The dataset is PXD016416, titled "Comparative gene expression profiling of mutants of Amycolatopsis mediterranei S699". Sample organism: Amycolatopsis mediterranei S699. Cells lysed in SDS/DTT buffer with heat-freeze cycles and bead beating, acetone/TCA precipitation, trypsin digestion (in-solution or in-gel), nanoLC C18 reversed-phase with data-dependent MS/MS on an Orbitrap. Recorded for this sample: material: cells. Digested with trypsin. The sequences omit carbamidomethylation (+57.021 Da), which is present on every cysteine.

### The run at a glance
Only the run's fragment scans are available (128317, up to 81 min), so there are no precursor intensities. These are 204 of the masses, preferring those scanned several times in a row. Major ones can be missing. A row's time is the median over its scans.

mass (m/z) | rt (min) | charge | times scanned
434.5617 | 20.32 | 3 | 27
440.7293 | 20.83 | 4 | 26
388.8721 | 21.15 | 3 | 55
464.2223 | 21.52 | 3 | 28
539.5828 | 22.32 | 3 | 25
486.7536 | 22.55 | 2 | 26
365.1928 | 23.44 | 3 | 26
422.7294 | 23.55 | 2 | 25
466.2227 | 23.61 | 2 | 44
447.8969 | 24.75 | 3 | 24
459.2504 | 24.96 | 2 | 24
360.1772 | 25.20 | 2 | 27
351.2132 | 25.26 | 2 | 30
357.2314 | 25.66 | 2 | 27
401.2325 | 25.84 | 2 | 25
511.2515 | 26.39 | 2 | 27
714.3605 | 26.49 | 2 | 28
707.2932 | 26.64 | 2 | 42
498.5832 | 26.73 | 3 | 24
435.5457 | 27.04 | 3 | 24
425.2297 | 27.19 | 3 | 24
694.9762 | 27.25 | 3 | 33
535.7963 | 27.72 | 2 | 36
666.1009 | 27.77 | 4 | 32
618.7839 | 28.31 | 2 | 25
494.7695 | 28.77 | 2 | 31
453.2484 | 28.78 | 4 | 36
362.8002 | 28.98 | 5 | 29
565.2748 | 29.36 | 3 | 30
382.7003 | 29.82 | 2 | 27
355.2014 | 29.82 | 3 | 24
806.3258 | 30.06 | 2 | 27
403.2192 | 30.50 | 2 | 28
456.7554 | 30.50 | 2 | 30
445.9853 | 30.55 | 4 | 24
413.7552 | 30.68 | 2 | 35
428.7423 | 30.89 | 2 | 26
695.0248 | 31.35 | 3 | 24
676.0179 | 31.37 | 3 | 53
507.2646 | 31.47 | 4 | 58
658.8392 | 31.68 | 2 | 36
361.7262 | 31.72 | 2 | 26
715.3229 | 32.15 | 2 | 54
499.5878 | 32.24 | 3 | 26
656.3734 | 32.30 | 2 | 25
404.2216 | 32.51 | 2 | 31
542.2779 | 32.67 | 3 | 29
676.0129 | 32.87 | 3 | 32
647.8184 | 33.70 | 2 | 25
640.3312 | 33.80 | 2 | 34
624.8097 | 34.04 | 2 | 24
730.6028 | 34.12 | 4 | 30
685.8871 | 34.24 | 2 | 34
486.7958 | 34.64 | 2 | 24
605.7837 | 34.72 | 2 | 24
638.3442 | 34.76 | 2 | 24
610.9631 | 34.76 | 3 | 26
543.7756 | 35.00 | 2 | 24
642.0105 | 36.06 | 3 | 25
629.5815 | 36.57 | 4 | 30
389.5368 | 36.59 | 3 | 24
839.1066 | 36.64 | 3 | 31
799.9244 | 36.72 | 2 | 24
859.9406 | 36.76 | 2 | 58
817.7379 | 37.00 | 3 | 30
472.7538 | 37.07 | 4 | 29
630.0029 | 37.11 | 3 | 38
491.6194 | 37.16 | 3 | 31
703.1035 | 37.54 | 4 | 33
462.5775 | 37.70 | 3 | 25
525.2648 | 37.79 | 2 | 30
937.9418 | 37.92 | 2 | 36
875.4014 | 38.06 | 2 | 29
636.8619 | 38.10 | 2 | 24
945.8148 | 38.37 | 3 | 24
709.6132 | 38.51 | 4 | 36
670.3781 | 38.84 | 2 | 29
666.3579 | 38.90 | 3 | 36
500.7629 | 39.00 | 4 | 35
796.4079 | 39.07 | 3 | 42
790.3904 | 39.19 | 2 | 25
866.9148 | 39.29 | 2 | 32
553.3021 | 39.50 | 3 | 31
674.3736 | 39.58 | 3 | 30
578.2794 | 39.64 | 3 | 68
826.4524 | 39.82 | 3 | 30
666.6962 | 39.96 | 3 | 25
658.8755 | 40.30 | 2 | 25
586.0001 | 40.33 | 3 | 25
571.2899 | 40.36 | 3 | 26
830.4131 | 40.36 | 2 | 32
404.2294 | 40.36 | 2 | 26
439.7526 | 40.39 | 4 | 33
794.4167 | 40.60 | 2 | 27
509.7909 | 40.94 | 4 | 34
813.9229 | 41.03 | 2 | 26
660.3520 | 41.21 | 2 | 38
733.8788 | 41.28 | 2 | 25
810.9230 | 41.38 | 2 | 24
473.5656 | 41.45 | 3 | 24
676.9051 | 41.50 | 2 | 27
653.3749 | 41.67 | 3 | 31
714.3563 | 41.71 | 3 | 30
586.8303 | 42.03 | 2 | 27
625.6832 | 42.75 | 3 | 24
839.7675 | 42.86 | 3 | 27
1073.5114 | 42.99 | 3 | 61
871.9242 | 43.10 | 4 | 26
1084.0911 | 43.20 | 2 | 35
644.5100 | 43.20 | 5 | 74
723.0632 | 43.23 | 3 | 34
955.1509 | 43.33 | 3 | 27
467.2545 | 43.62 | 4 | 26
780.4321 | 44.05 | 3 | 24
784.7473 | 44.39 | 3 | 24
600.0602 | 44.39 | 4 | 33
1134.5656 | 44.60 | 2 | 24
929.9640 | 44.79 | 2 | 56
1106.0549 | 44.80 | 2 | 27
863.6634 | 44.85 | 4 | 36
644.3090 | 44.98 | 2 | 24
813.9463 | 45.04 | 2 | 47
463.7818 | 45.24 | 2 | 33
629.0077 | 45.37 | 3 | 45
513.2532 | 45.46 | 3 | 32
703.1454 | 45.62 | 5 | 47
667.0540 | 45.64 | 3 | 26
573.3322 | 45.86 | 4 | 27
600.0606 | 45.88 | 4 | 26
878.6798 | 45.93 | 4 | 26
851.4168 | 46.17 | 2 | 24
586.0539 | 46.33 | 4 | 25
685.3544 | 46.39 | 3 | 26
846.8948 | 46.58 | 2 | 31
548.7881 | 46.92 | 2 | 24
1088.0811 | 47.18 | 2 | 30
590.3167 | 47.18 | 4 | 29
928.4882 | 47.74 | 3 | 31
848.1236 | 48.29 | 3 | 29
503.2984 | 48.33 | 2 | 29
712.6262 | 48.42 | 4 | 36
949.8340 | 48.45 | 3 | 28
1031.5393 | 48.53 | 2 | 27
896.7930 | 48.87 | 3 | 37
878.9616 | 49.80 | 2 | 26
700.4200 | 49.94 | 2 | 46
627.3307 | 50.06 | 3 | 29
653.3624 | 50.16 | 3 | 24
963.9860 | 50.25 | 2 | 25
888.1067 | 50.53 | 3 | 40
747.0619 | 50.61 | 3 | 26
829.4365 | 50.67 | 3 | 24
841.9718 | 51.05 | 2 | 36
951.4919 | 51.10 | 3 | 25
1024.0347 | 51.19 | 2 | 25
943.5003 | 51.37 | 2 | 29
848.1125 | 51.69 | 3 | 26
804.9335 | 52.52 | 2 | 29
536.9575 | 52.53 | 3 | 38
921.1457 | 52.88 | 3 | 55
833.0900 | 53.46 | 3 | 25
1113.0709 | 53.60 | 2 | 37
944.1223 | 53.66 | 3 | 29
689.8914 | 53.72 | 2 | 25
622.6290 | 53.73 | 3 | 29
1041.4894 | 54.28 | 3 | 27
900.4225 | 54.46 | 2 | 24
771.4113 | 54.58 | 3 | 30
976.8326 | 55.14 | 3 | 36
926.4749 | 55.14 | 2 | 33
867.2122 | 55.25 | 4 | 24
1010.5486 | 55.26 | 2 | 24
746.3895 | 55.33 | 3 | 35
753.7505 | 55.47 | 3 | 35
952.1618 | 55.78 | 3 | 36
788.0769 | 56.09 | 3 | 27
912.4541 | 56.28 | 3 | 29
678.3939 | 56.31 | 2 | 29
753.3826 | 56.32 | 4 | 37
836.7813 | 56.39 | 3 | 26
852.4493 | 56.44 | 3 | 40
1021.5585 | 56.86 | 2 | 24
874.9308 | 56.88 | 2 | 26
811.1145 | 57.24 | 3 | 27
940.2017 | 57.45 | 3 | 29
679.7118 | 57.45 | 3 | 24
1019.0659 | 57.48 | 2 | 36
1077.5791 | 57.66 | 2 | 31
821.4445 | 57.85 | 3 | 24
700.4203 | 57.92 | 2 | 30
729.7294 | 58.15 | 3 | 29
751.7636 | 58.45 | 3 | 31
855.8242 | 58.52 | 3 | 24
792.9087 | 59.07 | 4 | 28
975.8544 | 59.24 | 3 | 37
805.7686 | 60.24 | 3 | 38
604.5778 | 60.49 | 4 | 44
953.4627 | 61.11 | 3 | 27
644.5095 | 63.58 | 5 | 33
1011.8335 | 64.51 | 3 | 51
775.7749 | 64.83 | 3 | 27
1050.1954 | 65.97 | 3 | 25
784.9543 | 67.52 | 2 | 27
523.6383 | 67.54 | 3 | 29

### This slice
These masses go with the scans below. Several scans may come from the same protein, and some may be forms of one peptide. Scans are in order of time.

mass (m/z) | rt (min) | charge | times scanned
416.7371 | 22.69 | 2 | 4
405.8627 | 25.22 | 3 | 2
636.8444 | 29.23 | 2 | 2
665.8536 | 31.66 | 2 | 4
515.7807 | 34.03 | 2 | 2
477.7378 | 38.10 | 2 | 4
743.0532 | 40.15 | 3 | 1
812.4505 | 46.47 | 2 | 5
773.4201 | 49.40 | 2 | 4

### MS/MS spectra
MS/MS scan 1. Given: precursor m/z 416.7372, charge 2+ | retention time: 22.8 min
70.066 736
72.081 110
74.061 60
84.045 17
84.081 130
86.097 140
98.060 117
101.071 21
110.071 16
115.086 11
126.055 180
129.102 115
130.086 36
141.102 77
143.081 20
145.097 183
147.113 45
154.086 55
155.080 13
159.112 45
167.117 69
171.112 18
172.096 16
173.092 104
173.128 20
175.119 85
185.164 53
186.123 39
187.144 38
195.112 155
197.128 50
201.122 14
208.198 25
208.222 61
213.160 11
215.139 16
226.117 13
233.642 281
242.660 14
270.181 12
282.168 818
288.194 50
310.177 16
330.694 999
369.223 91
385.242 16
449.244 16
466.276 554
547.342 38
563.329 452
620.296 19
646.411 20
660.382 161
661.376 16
Fragment matches:
  70.066 imm P
  74.061 a1+
  145.097 a2+
  155.080 b2-H2O+
  167.117 internal PP-CO
  173.092 b2+
  175.119 y1+
  195.112 internal PP
  233.642 y4++
  282.168 y5++
  330.694 y6++
  369.223 y3+
  466.276 y4+
  563.329 y5+
  660.382 y6+
ID: TAPPPPPR, very high

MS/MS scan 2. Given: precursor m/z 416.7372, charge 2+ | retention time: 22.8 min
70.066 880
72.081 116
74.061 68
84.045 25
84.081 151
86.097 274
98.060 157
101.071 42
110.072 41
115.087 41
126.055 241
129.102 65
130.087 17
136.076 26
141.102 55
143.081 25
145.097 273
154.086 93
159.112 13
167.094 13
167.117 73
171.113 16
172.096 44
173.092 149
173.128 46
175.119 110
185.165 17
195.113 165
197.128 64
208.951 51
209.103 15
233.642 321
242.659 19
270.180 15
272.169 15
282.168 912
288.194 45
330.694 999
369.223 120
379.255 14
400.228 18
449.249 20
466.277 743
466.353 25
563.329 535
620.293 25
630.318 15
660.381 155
The same precursor as scan 1 and at about the same time. Recurring here: scan 1's y1+, y3+, y4+, y4++, y5+, y5++, y6+ and y6++.
Fragment matches:
  70.066 imm P
  74.061 a1+
  145.097 a2+
  167.117 internal PP-CO
  173.092 b2+
  175.119 y1+
  195.113 internal PP
  233.642 y4++
  272.169 y2+
  282.168 y5++
  330.694 y6++
  369.223 y3+
  449.249 y4-NH3+
  466.277 y4+
  563.329 y5+
  660.381 y6+
ID: TAPPPPPR, very high

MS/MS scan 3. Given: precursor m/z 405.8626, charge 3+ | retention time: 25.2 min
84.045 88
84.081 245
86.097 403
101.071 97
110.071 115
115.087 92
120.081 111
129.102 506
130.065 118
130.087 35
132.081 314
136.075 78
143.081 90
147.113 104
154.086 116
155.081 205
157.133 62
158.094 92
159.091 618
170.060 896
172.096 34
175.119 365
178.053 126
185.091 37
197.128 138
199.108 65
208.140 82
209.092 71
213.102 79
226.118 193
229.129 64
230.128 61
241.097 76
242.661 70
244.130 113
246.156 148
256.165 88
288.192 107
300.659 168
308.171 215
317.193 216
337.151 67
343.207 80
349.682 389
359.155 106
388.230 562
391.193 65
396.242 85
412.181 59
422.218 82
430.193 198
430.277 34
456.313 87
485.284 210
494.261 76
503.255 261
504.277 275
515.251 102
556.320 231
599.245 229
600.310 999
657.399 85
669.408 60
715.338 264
Fragment matches:
  84.081 imm K-NH3
  158.094 y1-NH3+
  159.091 imm W
  175.119 y1+
  229.129 y2-NH3+
  230.128 a2+
  246.156 y2+
  300.659 y6++
  317.193 y3+
  359.155 internal DKD
  388.230 y4+
  422.218 y8++
  430.193 internal ADKD
  503.255 y5+
  515.251 y10++
  599.245 b5-NH3+
  600.310 y6+
  715.338 y7+
ID: WADKDPDAAAR, very high

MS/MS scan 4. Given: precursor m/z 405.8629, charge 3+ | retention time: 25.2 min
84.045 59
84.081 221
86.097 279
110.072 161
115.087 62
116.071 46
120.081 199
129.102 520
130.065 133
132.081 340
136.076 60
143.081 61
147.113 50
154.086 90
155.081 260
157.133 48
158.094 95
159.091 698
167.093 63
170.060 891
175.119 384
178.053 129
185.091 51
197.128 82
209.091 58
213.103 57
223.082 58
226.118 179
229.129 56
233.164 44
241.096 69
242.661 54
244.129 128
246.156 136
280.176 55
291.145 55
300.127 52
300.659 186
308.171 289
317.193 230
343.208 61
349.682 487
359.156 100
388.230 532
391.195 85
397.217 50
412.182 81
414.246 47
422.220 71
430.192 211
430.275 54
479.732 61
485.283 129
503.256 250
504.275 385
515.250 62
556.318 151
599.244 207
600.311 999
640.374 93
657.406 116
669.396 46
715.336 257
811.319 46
Same precursor as scan 3 and at about the same time. Recurring here: scan 3's y3+, y4+, y5+, y6+, y6++, y7+, y8++ and y10++.
Fragment matches:
  84.081 imm K-NH3
  158.094 y1-NH3+
  159.091 imm W
  175.119 y1+
  229.129 y2-NH3+
  246.156 y2+
  300.127 b5-NH3++
  300.659 y6++
  317.193 y3+
  359.156 internal DKD
  388.230 y4+
  422.220 y8++
  430.192 internal ADKD
  479.732 y9++
  503.256 y5+
  515.250 y10++
  599.244 b5-NH3+
  600.311 y6+
  715.336 y7+
  811.319 b7-NH3+
ID: WADKDPDAAAR, very high

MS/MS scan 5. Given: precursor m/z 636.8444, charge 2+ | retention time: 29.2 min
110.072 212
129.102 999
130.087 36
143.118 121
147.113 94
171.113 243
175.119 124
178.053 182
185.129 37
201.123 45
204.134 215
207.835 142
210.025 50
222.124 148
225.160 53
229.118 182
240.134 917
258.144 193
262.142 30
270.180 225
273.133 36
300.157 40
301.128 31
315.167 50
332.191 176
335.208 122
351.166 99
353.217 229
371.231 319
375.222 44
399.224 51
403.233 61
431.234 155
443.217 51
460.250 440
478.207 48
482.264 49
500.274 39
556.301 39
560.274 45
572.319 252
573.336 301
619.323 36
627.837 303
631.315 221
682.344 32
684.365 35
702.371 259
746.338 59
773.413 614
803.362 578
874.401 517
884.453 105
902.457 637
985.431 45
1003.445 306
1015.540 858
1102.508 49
Fragment matches:
  129.102 y1-H2O+
  130.087 y1-NH3+
  147.113 y1+
  204.134 y2+
  240.134 b2-H2O+
  258.144 b2+
  300.157 internal ELG
  315.167 y3-NH3+
  332.191 y3+
  353.217 b3-H2O+
  371.231 b3+
  403.233 y4+
  443.217 y5-NH3+
  460.250 y5+
  482.264 b4-H2O+
  500.274 b4+
  556.301 y6-NH3+
  572.319 y11++
  573.336 y6+
  627.837 precursor-H2O++
  682.344 b6-H2O+
  684.365 y7-H2O+
  702.371 y7+
  773.413 y8+
  884.453 y9-H2O+
  902.457 y9+
  1015.540 y10+
ID: EKLEAELGAQGK, very high
Probable second peptide in the scan: GLVEAGDAEGAQR (2+), giving b2+ 171.113, y1+ 175.119, b3+ 270.180, b4+ 399.224, y4+ 431.234, y5+ 560.274, y6+ 631.315, y7+ 746.338, y8+ 803.362, y9+ 874.401, y10+ 1003.445, y11+ 1102.508

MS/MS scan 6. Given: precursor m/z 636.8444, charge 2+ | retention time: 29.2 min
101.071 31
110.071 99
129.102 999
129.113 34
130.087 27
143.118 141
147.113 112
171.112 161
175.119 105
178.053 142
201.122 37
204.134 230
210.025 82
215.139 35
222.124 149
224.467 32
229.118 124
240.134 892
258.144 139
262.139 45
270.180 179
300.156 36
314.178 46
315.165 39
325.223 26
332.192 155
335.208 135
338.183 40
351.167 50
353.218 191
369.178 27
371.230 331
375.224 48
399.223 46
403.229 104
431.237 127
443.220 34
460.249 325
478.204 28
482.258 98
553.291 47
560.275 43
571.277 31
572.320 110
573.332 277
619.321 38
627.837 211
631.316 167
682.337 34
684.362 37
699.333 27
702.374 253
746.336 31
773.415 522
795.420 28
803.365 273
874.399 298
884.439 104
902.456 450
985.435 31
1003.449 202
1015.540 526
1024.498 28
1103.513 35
The same precursor as scan 5 and at about the same time. Recurring here: that scan's y4+, y5+, y6+, y7+, y8+, y9+, y10+ and y11++.
Fragment matches:
  101.071 imm Q
  129.102 y1-H2O+
  130.087 y1-NH3+
  147.113 y1+
  204.134 y2+
  240.134 b2-H2O+
  258.144 b2+
  300.156 internal ELG
  315.165 y3-NH3+
  332.192 y3+
  353.218 b3-H2O+
  371.230 b3+
  403.229 y4+
  443.220 y5-NH3+
  460.249 y5+
  482.258 b4-H2O+
  572.320 y11++
  573.332 y6+
  627.837 precursor-H2O++
  682.337 b6-H2O+
  684.362 y7-H2O+
  702.374 y7+
  773.415 y8+
  795.420 b7-H2O+
  884.439 y9-H2O+
  902.456 y9+
  1015.540 y10+
ID: EKLEAELGAQGK, very high
Probable second peptide in the scan: GLVEAGDAEGAQR (2+), giving b2+ 171.112, y1+ 175.119, b3+ 270.180, b4+ 399.223, y4+ 431.237, y5+ 560.275, y6+ 631.316, y7+ 746.336, y8+ 803.365, y9+ 874.399

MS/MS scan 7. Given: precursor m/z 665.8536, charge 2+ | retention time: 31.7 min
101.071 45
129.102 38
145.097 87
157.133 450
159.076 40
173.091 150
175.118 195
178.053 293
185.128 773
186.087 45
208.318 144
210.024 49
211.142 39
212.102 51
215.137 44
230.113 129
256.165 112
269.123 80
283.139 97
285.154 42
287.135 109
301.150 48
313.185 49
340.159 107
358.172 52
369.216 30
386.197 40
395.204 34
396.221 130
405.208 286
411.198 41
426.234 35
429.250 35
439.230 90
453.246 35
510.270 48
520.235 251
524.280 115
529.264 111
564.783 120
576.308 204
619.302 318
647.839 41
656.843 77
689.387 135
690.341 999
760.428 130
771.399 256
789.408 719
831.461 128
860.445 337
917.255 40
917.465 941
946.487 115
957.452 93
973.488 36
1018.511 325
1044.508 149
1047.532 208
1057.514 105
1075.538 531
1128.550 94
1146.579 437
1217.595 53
Fragment matches:
  157.133 a2+
  159.076 internal GT
  175.118 y1+
  185.128 b2+
  212.102 internal AGT-H2O
  230.113 internal AGT
  256.165 b3+
  287.135 y2-NH3+
  301.150 internal AAGT
  313.185 b4+
  386.197 y7-H2O++
  395.204 y7++
  396.221 b5-H2O+
  405.208 y3+
  453.246 b6-H2O+
  520.235 y4+
  524.280 b7-H2O+
  529.264 y11-H2O++
  564.783 y12-H2O++
  619.302 y5+
  656.843 precursor-H2O++
  690.341 y6+
  771.399 y7-H2O+
  789.408 y7+
  860.445 y8+
  917.465 y9+
  1018.511 y10+
  1057.514 y11-H2O+
  1075.538 y11+
  1128.550 y12-H2O+
  1146.579 y12+
  1217.595 y13+
ID: LAAGTGAVAVDTER, very high
Probable second peptide in the scan: VGQTDAAIGSSGLR (2+), giving b3+ 285.154, y6+ 576.308, y7+ 689.387, y8+ 760.428, y9+ 831.461, y10+ 946.487

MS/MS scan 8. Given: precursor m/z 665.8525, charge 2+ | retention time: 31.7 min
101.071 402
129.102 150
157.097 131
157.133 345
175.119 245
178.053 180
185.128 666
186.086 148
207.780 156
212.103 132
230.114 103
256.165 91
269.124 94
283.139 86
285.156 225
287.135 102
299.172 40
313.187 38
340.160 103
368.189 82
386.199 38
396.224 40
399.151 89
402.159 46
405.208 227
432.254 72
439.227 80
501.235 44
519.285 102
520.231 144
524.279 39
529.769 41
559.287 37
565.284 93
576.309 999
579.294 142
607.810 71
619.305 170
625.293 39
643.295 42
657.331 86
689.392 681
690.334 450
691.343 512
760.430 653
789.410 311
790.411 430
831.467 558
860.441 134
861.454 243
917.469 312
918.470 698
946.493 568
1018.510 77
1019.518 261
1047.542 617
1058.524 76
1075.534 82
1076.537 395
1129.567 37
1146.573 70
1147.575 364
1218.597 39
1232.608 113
Same precursor as scan 7 and at about the same time. Shared peaks include that scan's y5+, y6+, y7+, y8+, y9+, y10+, y11+ and y12+.
Fragment matches:
  157.133 a2+
  175.119 y1+
  185.128 b2+
  212.103 internal AGT-H2O
  230.114 internal AGT
  256.165 b3+
  287.135 y2-NH3+
  299.172 internal GAVA
  313.187 b4+
  386.199 y7-H2O++
  396.224 b5-H2O+
  405.208 y3+
  520.231 y4+
  524.279 b7-H2O+
  619.305 y5+
  657.331 precursor-NH3++
  690.334 y6+
  789.410 y7+
  860.441 y8+
  917.469 y9+
  1018.510 y10+
  1075.534 y11+
  1146.573 y12+
ID: LAAGTGAVAVDTER, very high
Probable second peptide in the scan: VGQTDAAIGSSGLR (2+), giving b2+ 157.097, b3+ 285.156, y4+ 432.254, y5+ 519.285, y6+ 576.309, y7+ 689.392, y8+ 760.430, y9+ 831.467, y10+ 946.493, y11+ 1047.542

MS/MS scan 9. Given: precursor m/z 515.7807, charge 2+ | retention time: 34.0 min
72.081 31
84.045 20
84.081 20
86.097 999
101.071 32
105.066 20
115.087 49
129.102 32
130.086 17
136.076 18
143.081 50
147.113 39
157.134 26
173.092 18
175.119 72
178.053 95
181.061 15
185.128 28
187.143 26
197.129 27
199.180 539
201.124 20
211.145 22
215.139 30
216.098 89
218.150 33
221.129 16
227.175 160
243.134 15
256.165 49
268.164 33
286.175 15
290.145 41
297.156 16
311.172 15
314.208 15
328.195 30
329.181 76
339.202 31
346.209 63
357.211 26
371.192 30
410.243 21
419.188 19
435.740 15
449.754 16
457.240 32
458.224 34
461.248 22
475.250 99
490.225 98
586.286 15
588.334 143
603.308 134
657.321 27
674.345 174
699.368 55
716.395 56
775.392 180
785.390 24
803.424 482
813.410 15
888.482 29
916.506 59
Fragment matches:
  84.045 imm E-H2O
  86.097 imm L/I
  115.087 a2+
  143.081 b2+
  157.134 internal AL-CO
  173.092 internal TA
  175.119 y1+
  185.128 internal AL
  187.143 internal LT-CO
  197.129 internal LT-H2O
  215.139 internal LT
  256.165 b3+
  268.164 internal ALT-H2O
  286.175 internal ALT
  290.145 y2+
  339.202 b4-H2O+
  357.211 b4+
  410.243 b5-H2O+
  419.188 y3+
  435.740 y8-H2O++
  490.225 y4+
  586.286 y5-NH3+
  603.308 y5+
  657.321 y6-NH3+
  674.345 y6+
  775.392 y7+
  888.482 y8+
ID: AALTAIAEDR, very high
Probable second peptide in the scan: LLSQLEQAK (2+), giving y1+ 147.113, y2+ 218.150, b2+ 227.175, b3+ 314.208, y3+ 346.209, y4+ 475.250, y5+ 588.334, y6+ 716.395, y7+ 803.424, y8+ 916.506

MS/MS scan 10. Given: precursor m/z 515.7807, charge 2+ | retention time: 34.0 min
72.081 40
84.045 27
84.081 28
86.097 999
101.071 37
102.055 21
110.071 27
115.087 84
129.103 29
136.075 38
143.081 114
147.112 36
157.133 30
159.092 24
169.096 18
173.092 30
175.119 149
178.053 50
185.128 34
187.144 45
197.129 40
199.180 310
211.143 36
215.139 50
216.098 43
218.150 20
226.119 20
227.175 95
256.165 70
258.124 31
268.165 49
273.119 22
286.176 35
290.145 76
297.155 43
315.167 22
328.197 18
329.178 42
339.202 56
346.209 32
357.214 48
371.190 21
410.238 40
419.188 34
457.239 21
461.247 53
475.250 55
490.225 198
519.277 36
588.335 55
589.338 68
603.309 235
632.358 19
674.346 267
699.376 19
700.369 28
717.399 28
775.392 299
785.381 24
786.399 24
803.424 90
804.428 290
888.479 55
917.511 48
The same precursor as scan 9 and at about the same time. Shared peaks include that scan's y1+, y2+, y3+, y4+, y5+, y6+, y7+ and y8+.
Fragment matches:
  84.045 imm E-H2O
  86.097 imm L/I
  102.055 imm E
  115.087 a2+
  143.081 b2+
  157.133 internal AL-CO
  173.092 internal TA
  175.119 y1+
  185.128 internal AL
  187.144 internal LT-CO
  197.129 internal LT-H2O
  215.139 internal LT
  256.165 b3+
  268.165 internal ALT-H2O
  273.119 y2-NH3+
  286.176 internal ALT
  290.145 y2+
  339.202 b4-H2O+
  357.214 b4+
  410.238 b5-H2O+
  419.188 y3+
  490.225 y4+
  603.309 y5+
  674.346 y6+
  775.392 y7+
  888.479 y8+
ID: AALTAIAEDR, very high
Probable second peptide in the scan: LLSQLEQAK (2+), giving y1+ 147.112, y2+ 218.150, b2+ 227.175, y3+ 346.209, y4+ 475.250, y5+ 588.335, y7+ 803.424

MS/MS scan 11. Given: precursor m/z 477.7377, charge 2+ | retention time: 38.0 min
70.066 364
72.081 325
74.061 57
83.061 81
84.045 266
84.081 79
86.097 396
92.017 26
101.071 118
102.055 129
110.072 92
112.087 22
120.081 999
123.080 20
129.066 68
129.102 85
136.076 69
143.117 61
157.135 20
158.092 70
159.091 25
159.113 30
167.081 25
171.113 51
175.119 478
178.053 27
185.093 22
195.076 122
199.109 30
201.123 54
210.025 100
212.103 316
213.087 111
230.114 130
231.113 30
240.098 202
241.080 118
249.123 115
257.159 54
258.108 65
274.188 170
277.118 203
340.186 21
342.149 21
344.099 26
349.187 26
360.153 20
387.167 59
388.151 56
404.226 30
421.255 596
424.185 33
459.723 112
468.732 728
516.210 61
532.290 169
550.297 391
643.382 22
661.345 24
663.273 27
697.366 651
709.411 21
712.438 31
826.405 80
Fragment matches:
  72.081 imm V
  84.045 imm E-H2O
  101.071 a1+
  102.055 imm E
  112.087 imm R-NH3
  120.081 imm F
  158.092 y1-NH3+
  175.119 y1+
  230.114 a2+
  240.098 b2-H2O+
  241.080 b2-NH3+
  249.123 internal EF-CO
  257.159 y2-NH3+
  258.108 b2+
  274.188 y2+
  277.118 internal EF
  349.187 y5++
  387.167 b3-H2O+
  388.151 b3-NH3+
  404.226 y3-NH3+
  421.255 y3+
  424.185 internal FEF
  468.732 precursor-H2O++
  516.210 b4-H2O+
  532.290 y4-H2O+
  550.297 y4+
  663.273 b5-H2O+
  697.366 y5+
  826.405 y6+
ID: QEFEFVR, very high

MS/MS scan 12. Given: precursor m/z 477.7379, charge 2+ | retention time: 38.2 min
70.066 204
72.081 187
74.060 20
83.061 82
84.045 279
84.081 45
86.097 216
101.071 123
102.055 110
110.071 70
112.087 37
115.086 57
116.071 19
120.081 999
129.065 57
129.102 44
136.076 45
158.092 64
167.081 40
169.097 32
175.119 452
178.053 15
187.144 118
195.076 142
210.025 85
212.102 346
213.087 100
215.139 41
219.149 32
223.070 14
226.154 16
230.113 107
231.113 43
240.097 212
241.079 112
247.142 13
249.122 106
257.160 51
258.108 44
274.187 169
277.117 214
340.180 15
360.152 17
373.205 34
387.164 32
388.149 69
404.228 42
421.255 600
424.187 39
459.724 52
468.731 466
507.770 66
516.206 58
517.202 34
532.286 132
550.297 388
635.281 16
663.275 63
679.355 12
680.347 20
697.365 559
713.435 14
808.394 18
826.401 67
Same precursor as scan 11 and at about the same time. The peaks in common include that scan's b2+, y1+, y2+, y3+, y4+, y5+ and y6+.
Fragment matches:
  72.081 imm V
  84.045 imm E-H2O
  101.071 a1+
  102.055 imm E
  112.087 imm R-NH3
  120.081 imm F
  158.092 y1-NH3+
  175.119 y1+
  219.149 internal FV-CO
  230.113 a2+
  240.097 b2-H2O+
  241.079 b2-NH3+
  247.142 internal FV
  249.122 internal EF-CO
  257.160 y2-NH3+
  258.108 b2+
  274.187 y2+
  277.117 internal EF
  340.180 y5-H2O++
  387.164 b3-H2O+
  388.149 b3-NH3+
  404.228 y3-NH3+
  421.255 y3+
  424.187 internal FEF
  468.731 precursor-H2O++
  516.206 b4-H2O+
  532.286 y4-H2O+
  550.297 y4+
  663.275 b5-H2O+
  679.355 y5-H2O+
  697.365 y5+
  808.394 y6-H2O+
  826.401 y6+
ID: QEFEFVR, very high

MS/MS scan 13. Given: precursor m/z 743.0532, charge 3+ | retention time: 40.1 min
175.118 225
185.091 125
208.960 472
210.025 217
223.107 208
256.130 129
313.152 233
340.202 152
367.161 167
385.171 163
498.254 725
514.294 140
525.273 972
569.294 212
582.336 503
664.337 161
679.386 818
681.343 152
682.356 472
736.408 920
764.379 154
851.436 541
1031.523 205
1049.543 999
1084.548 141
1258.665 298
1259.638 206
Fragment matches:
  175.118 y1+
  185.091 internal PS
  256.130 internal PAS
  313.152 internal PSQ
  340.202 y6++
  367.161 internal DGPP
  385.171 internal PASE
  498.254 internal PASEL
  525.273 y10++
  569.294 b6+
  582.336 y5+
  679.386 y6+
  681.343 y13++
  736.408 y7+
  764.379 y15-H2O++
  851.436 y8+
  1031.523 y10-H2O+
  1049.543 y10+
ID: ALPASELPSPSQPTDGPPPVNR, high

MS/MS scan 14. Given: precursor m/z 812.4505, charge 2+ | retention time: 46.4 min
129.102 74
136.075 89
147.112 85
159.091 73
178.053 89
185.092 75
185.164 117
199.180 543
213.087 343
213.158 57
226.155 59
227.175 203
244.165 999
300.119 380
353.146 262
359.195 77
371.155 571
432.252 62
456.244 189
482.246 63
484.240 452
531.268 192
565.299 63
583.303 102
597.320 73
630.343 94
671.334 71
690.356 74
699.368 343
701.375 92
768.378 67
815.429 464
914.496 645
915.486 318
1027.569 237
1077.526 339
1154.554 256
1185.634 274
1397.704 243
Fragment matches:
  129.102 y1-H2O+
  147.112 y1+
  185.092 internal PD-CO
  185.164 internal IV-CO
  199.180 a2+
  213.087 internal PD
  213.158 internal IV
  226.155 y2-H2O+
  227.175 b2+
  244.165 y2+
  300.119 internal PDS
  359.195 y3+
  371.155 internal PDSA
  484.240 internal PDSAI
  531.268 y5+
  583.303 internal PDSAIV
  597.320 b6+
  630.343 y6+
  690.356 y14-H2O++
  699.368 y14++
  701.375 y7+
  815.429 y8+
  914.496 y9+
  1027.569 y10+
  1185.634 y12+
  1397.704 y14+
ID: ILPDSAIVNAVTADPK, very high

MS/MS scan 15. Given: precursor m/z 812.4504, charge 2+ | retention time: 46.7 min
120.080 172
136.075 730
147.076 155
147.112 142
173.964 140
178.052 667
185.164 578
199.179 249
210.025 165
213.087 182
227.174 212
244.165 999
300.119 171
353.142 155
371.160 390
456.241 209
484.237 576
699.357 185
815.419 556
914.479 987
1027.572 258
Same precursor as scan 14 and at about the same time. The peaks in common include that scan's b2+, y1+, y2+, y8+, y9+, y10+ and y14++.
Fragment matches:
  147.112 y1+
  199.179 a2+
  213.087 internal PD
  227.174 b2+
  244.165 y2+
  300.119 internal PDS
  484.237 internal PDSAI
  699.357 y14++
  815.419 y8+
  914.479 y9+
  1027.572 y10+
ID: ILPDSAIVNAVTADPK, high

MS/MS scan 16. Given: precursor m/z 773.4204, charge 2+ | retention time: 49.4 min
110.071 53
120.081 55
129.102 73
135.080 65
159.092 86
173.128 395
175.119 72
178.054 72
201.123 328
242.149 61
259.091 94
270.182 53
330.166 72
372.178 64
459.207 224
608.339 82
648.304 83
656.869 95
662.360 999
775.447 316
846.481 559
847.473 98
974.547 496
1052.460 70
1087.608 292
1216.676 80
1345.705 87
Fragment matches:
  120.081 imm F
  173.128 a2+
  175.119 y1+
  201.123 b2+
  242.149 internal LQ
  259.091 internal EE
  330.166 b3+
  372.178 internal EEL
  459.207 b4+
  662.360 y6+
  775.447 y7+
  846.481 y8+
  974.547 y9+
  1216.676 y11+
  1345.705 y12+
ID: TVEELQALPVFSGR, very high

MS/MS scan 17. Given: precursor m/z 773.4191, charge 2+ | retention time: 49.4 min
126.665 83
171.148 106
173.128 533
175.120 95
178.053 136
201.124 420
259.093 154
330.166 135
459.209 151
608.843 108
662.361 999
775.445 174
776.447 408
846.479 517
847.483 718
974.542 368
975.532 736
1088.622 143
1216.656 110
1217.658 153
Same precursor as scan 16 and at about the same time. Shared peaks include that scan's b3+, b4+, y1+, y6+, y7+, y8+, y9+ and y11+.
Fragment matches:
  173.128 a2+
  175.120 y1+
  201.124 b2+
  259.093 internal EE
  330.166 b3+
  459.209 b4+
  608.843 y11++
  662.361 y6+
  775.445 y7+
  846.479 y8+
  974.542 y9+
  1216.656 y11+
  1217.658 y11+ isotope
ID: TVEELQALPVFSGR, very high

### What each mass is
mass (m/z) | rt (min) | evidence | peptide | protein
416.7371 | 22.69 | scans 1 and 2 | TAPPPPPR | Ribonuclease D (A0A9R0U7Z0)
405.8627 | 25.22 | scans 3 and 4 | WADKDPDAAAR | Ribonuclease D (A0A9R0U7Z0)
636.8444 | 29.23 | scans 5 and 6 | EKLEAELGAQGK | Ribonuclease D (A0A9R0U7Z0)
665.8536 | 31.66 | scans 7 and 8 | LAAGTGAVAVDTER | Ribonuclease D (A0A9R0U7Z0)
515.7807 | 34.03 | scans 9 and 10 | AALTAIAEDR | Ribonuclease D (A0A9R0U7Z0)
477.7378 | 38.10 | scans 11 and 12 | QEFEFVR | Ribonuclease D (A0A9R0U7Z0)
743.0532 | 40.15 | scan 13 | ALPASELPSPSQPTDGPPPVNR | Ribonuclease D (A0A9R0U7Z0)
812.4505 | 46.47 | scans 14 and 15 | ILPDSAIVNAVTADPK | Ribonuclease D (A0A9R0U7Z0)
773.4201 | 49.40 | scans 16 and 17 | TVEELQALPVFSGR | Ribonuclease D (A0A9R0U7Z0)

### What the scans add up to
- Scans 1, 2, 3, 4, 5, 6, 7, 8, 9, 10, 11, 12, 13, 14, 15, 16 and 17: 9 peptides of Ribonuclease D (RAM_13420, A0A9R0U7Z0). These scans cover residues 36-49, 180-191, 197-211, 254-283, 301-333 and 339-348 of its 407 residues.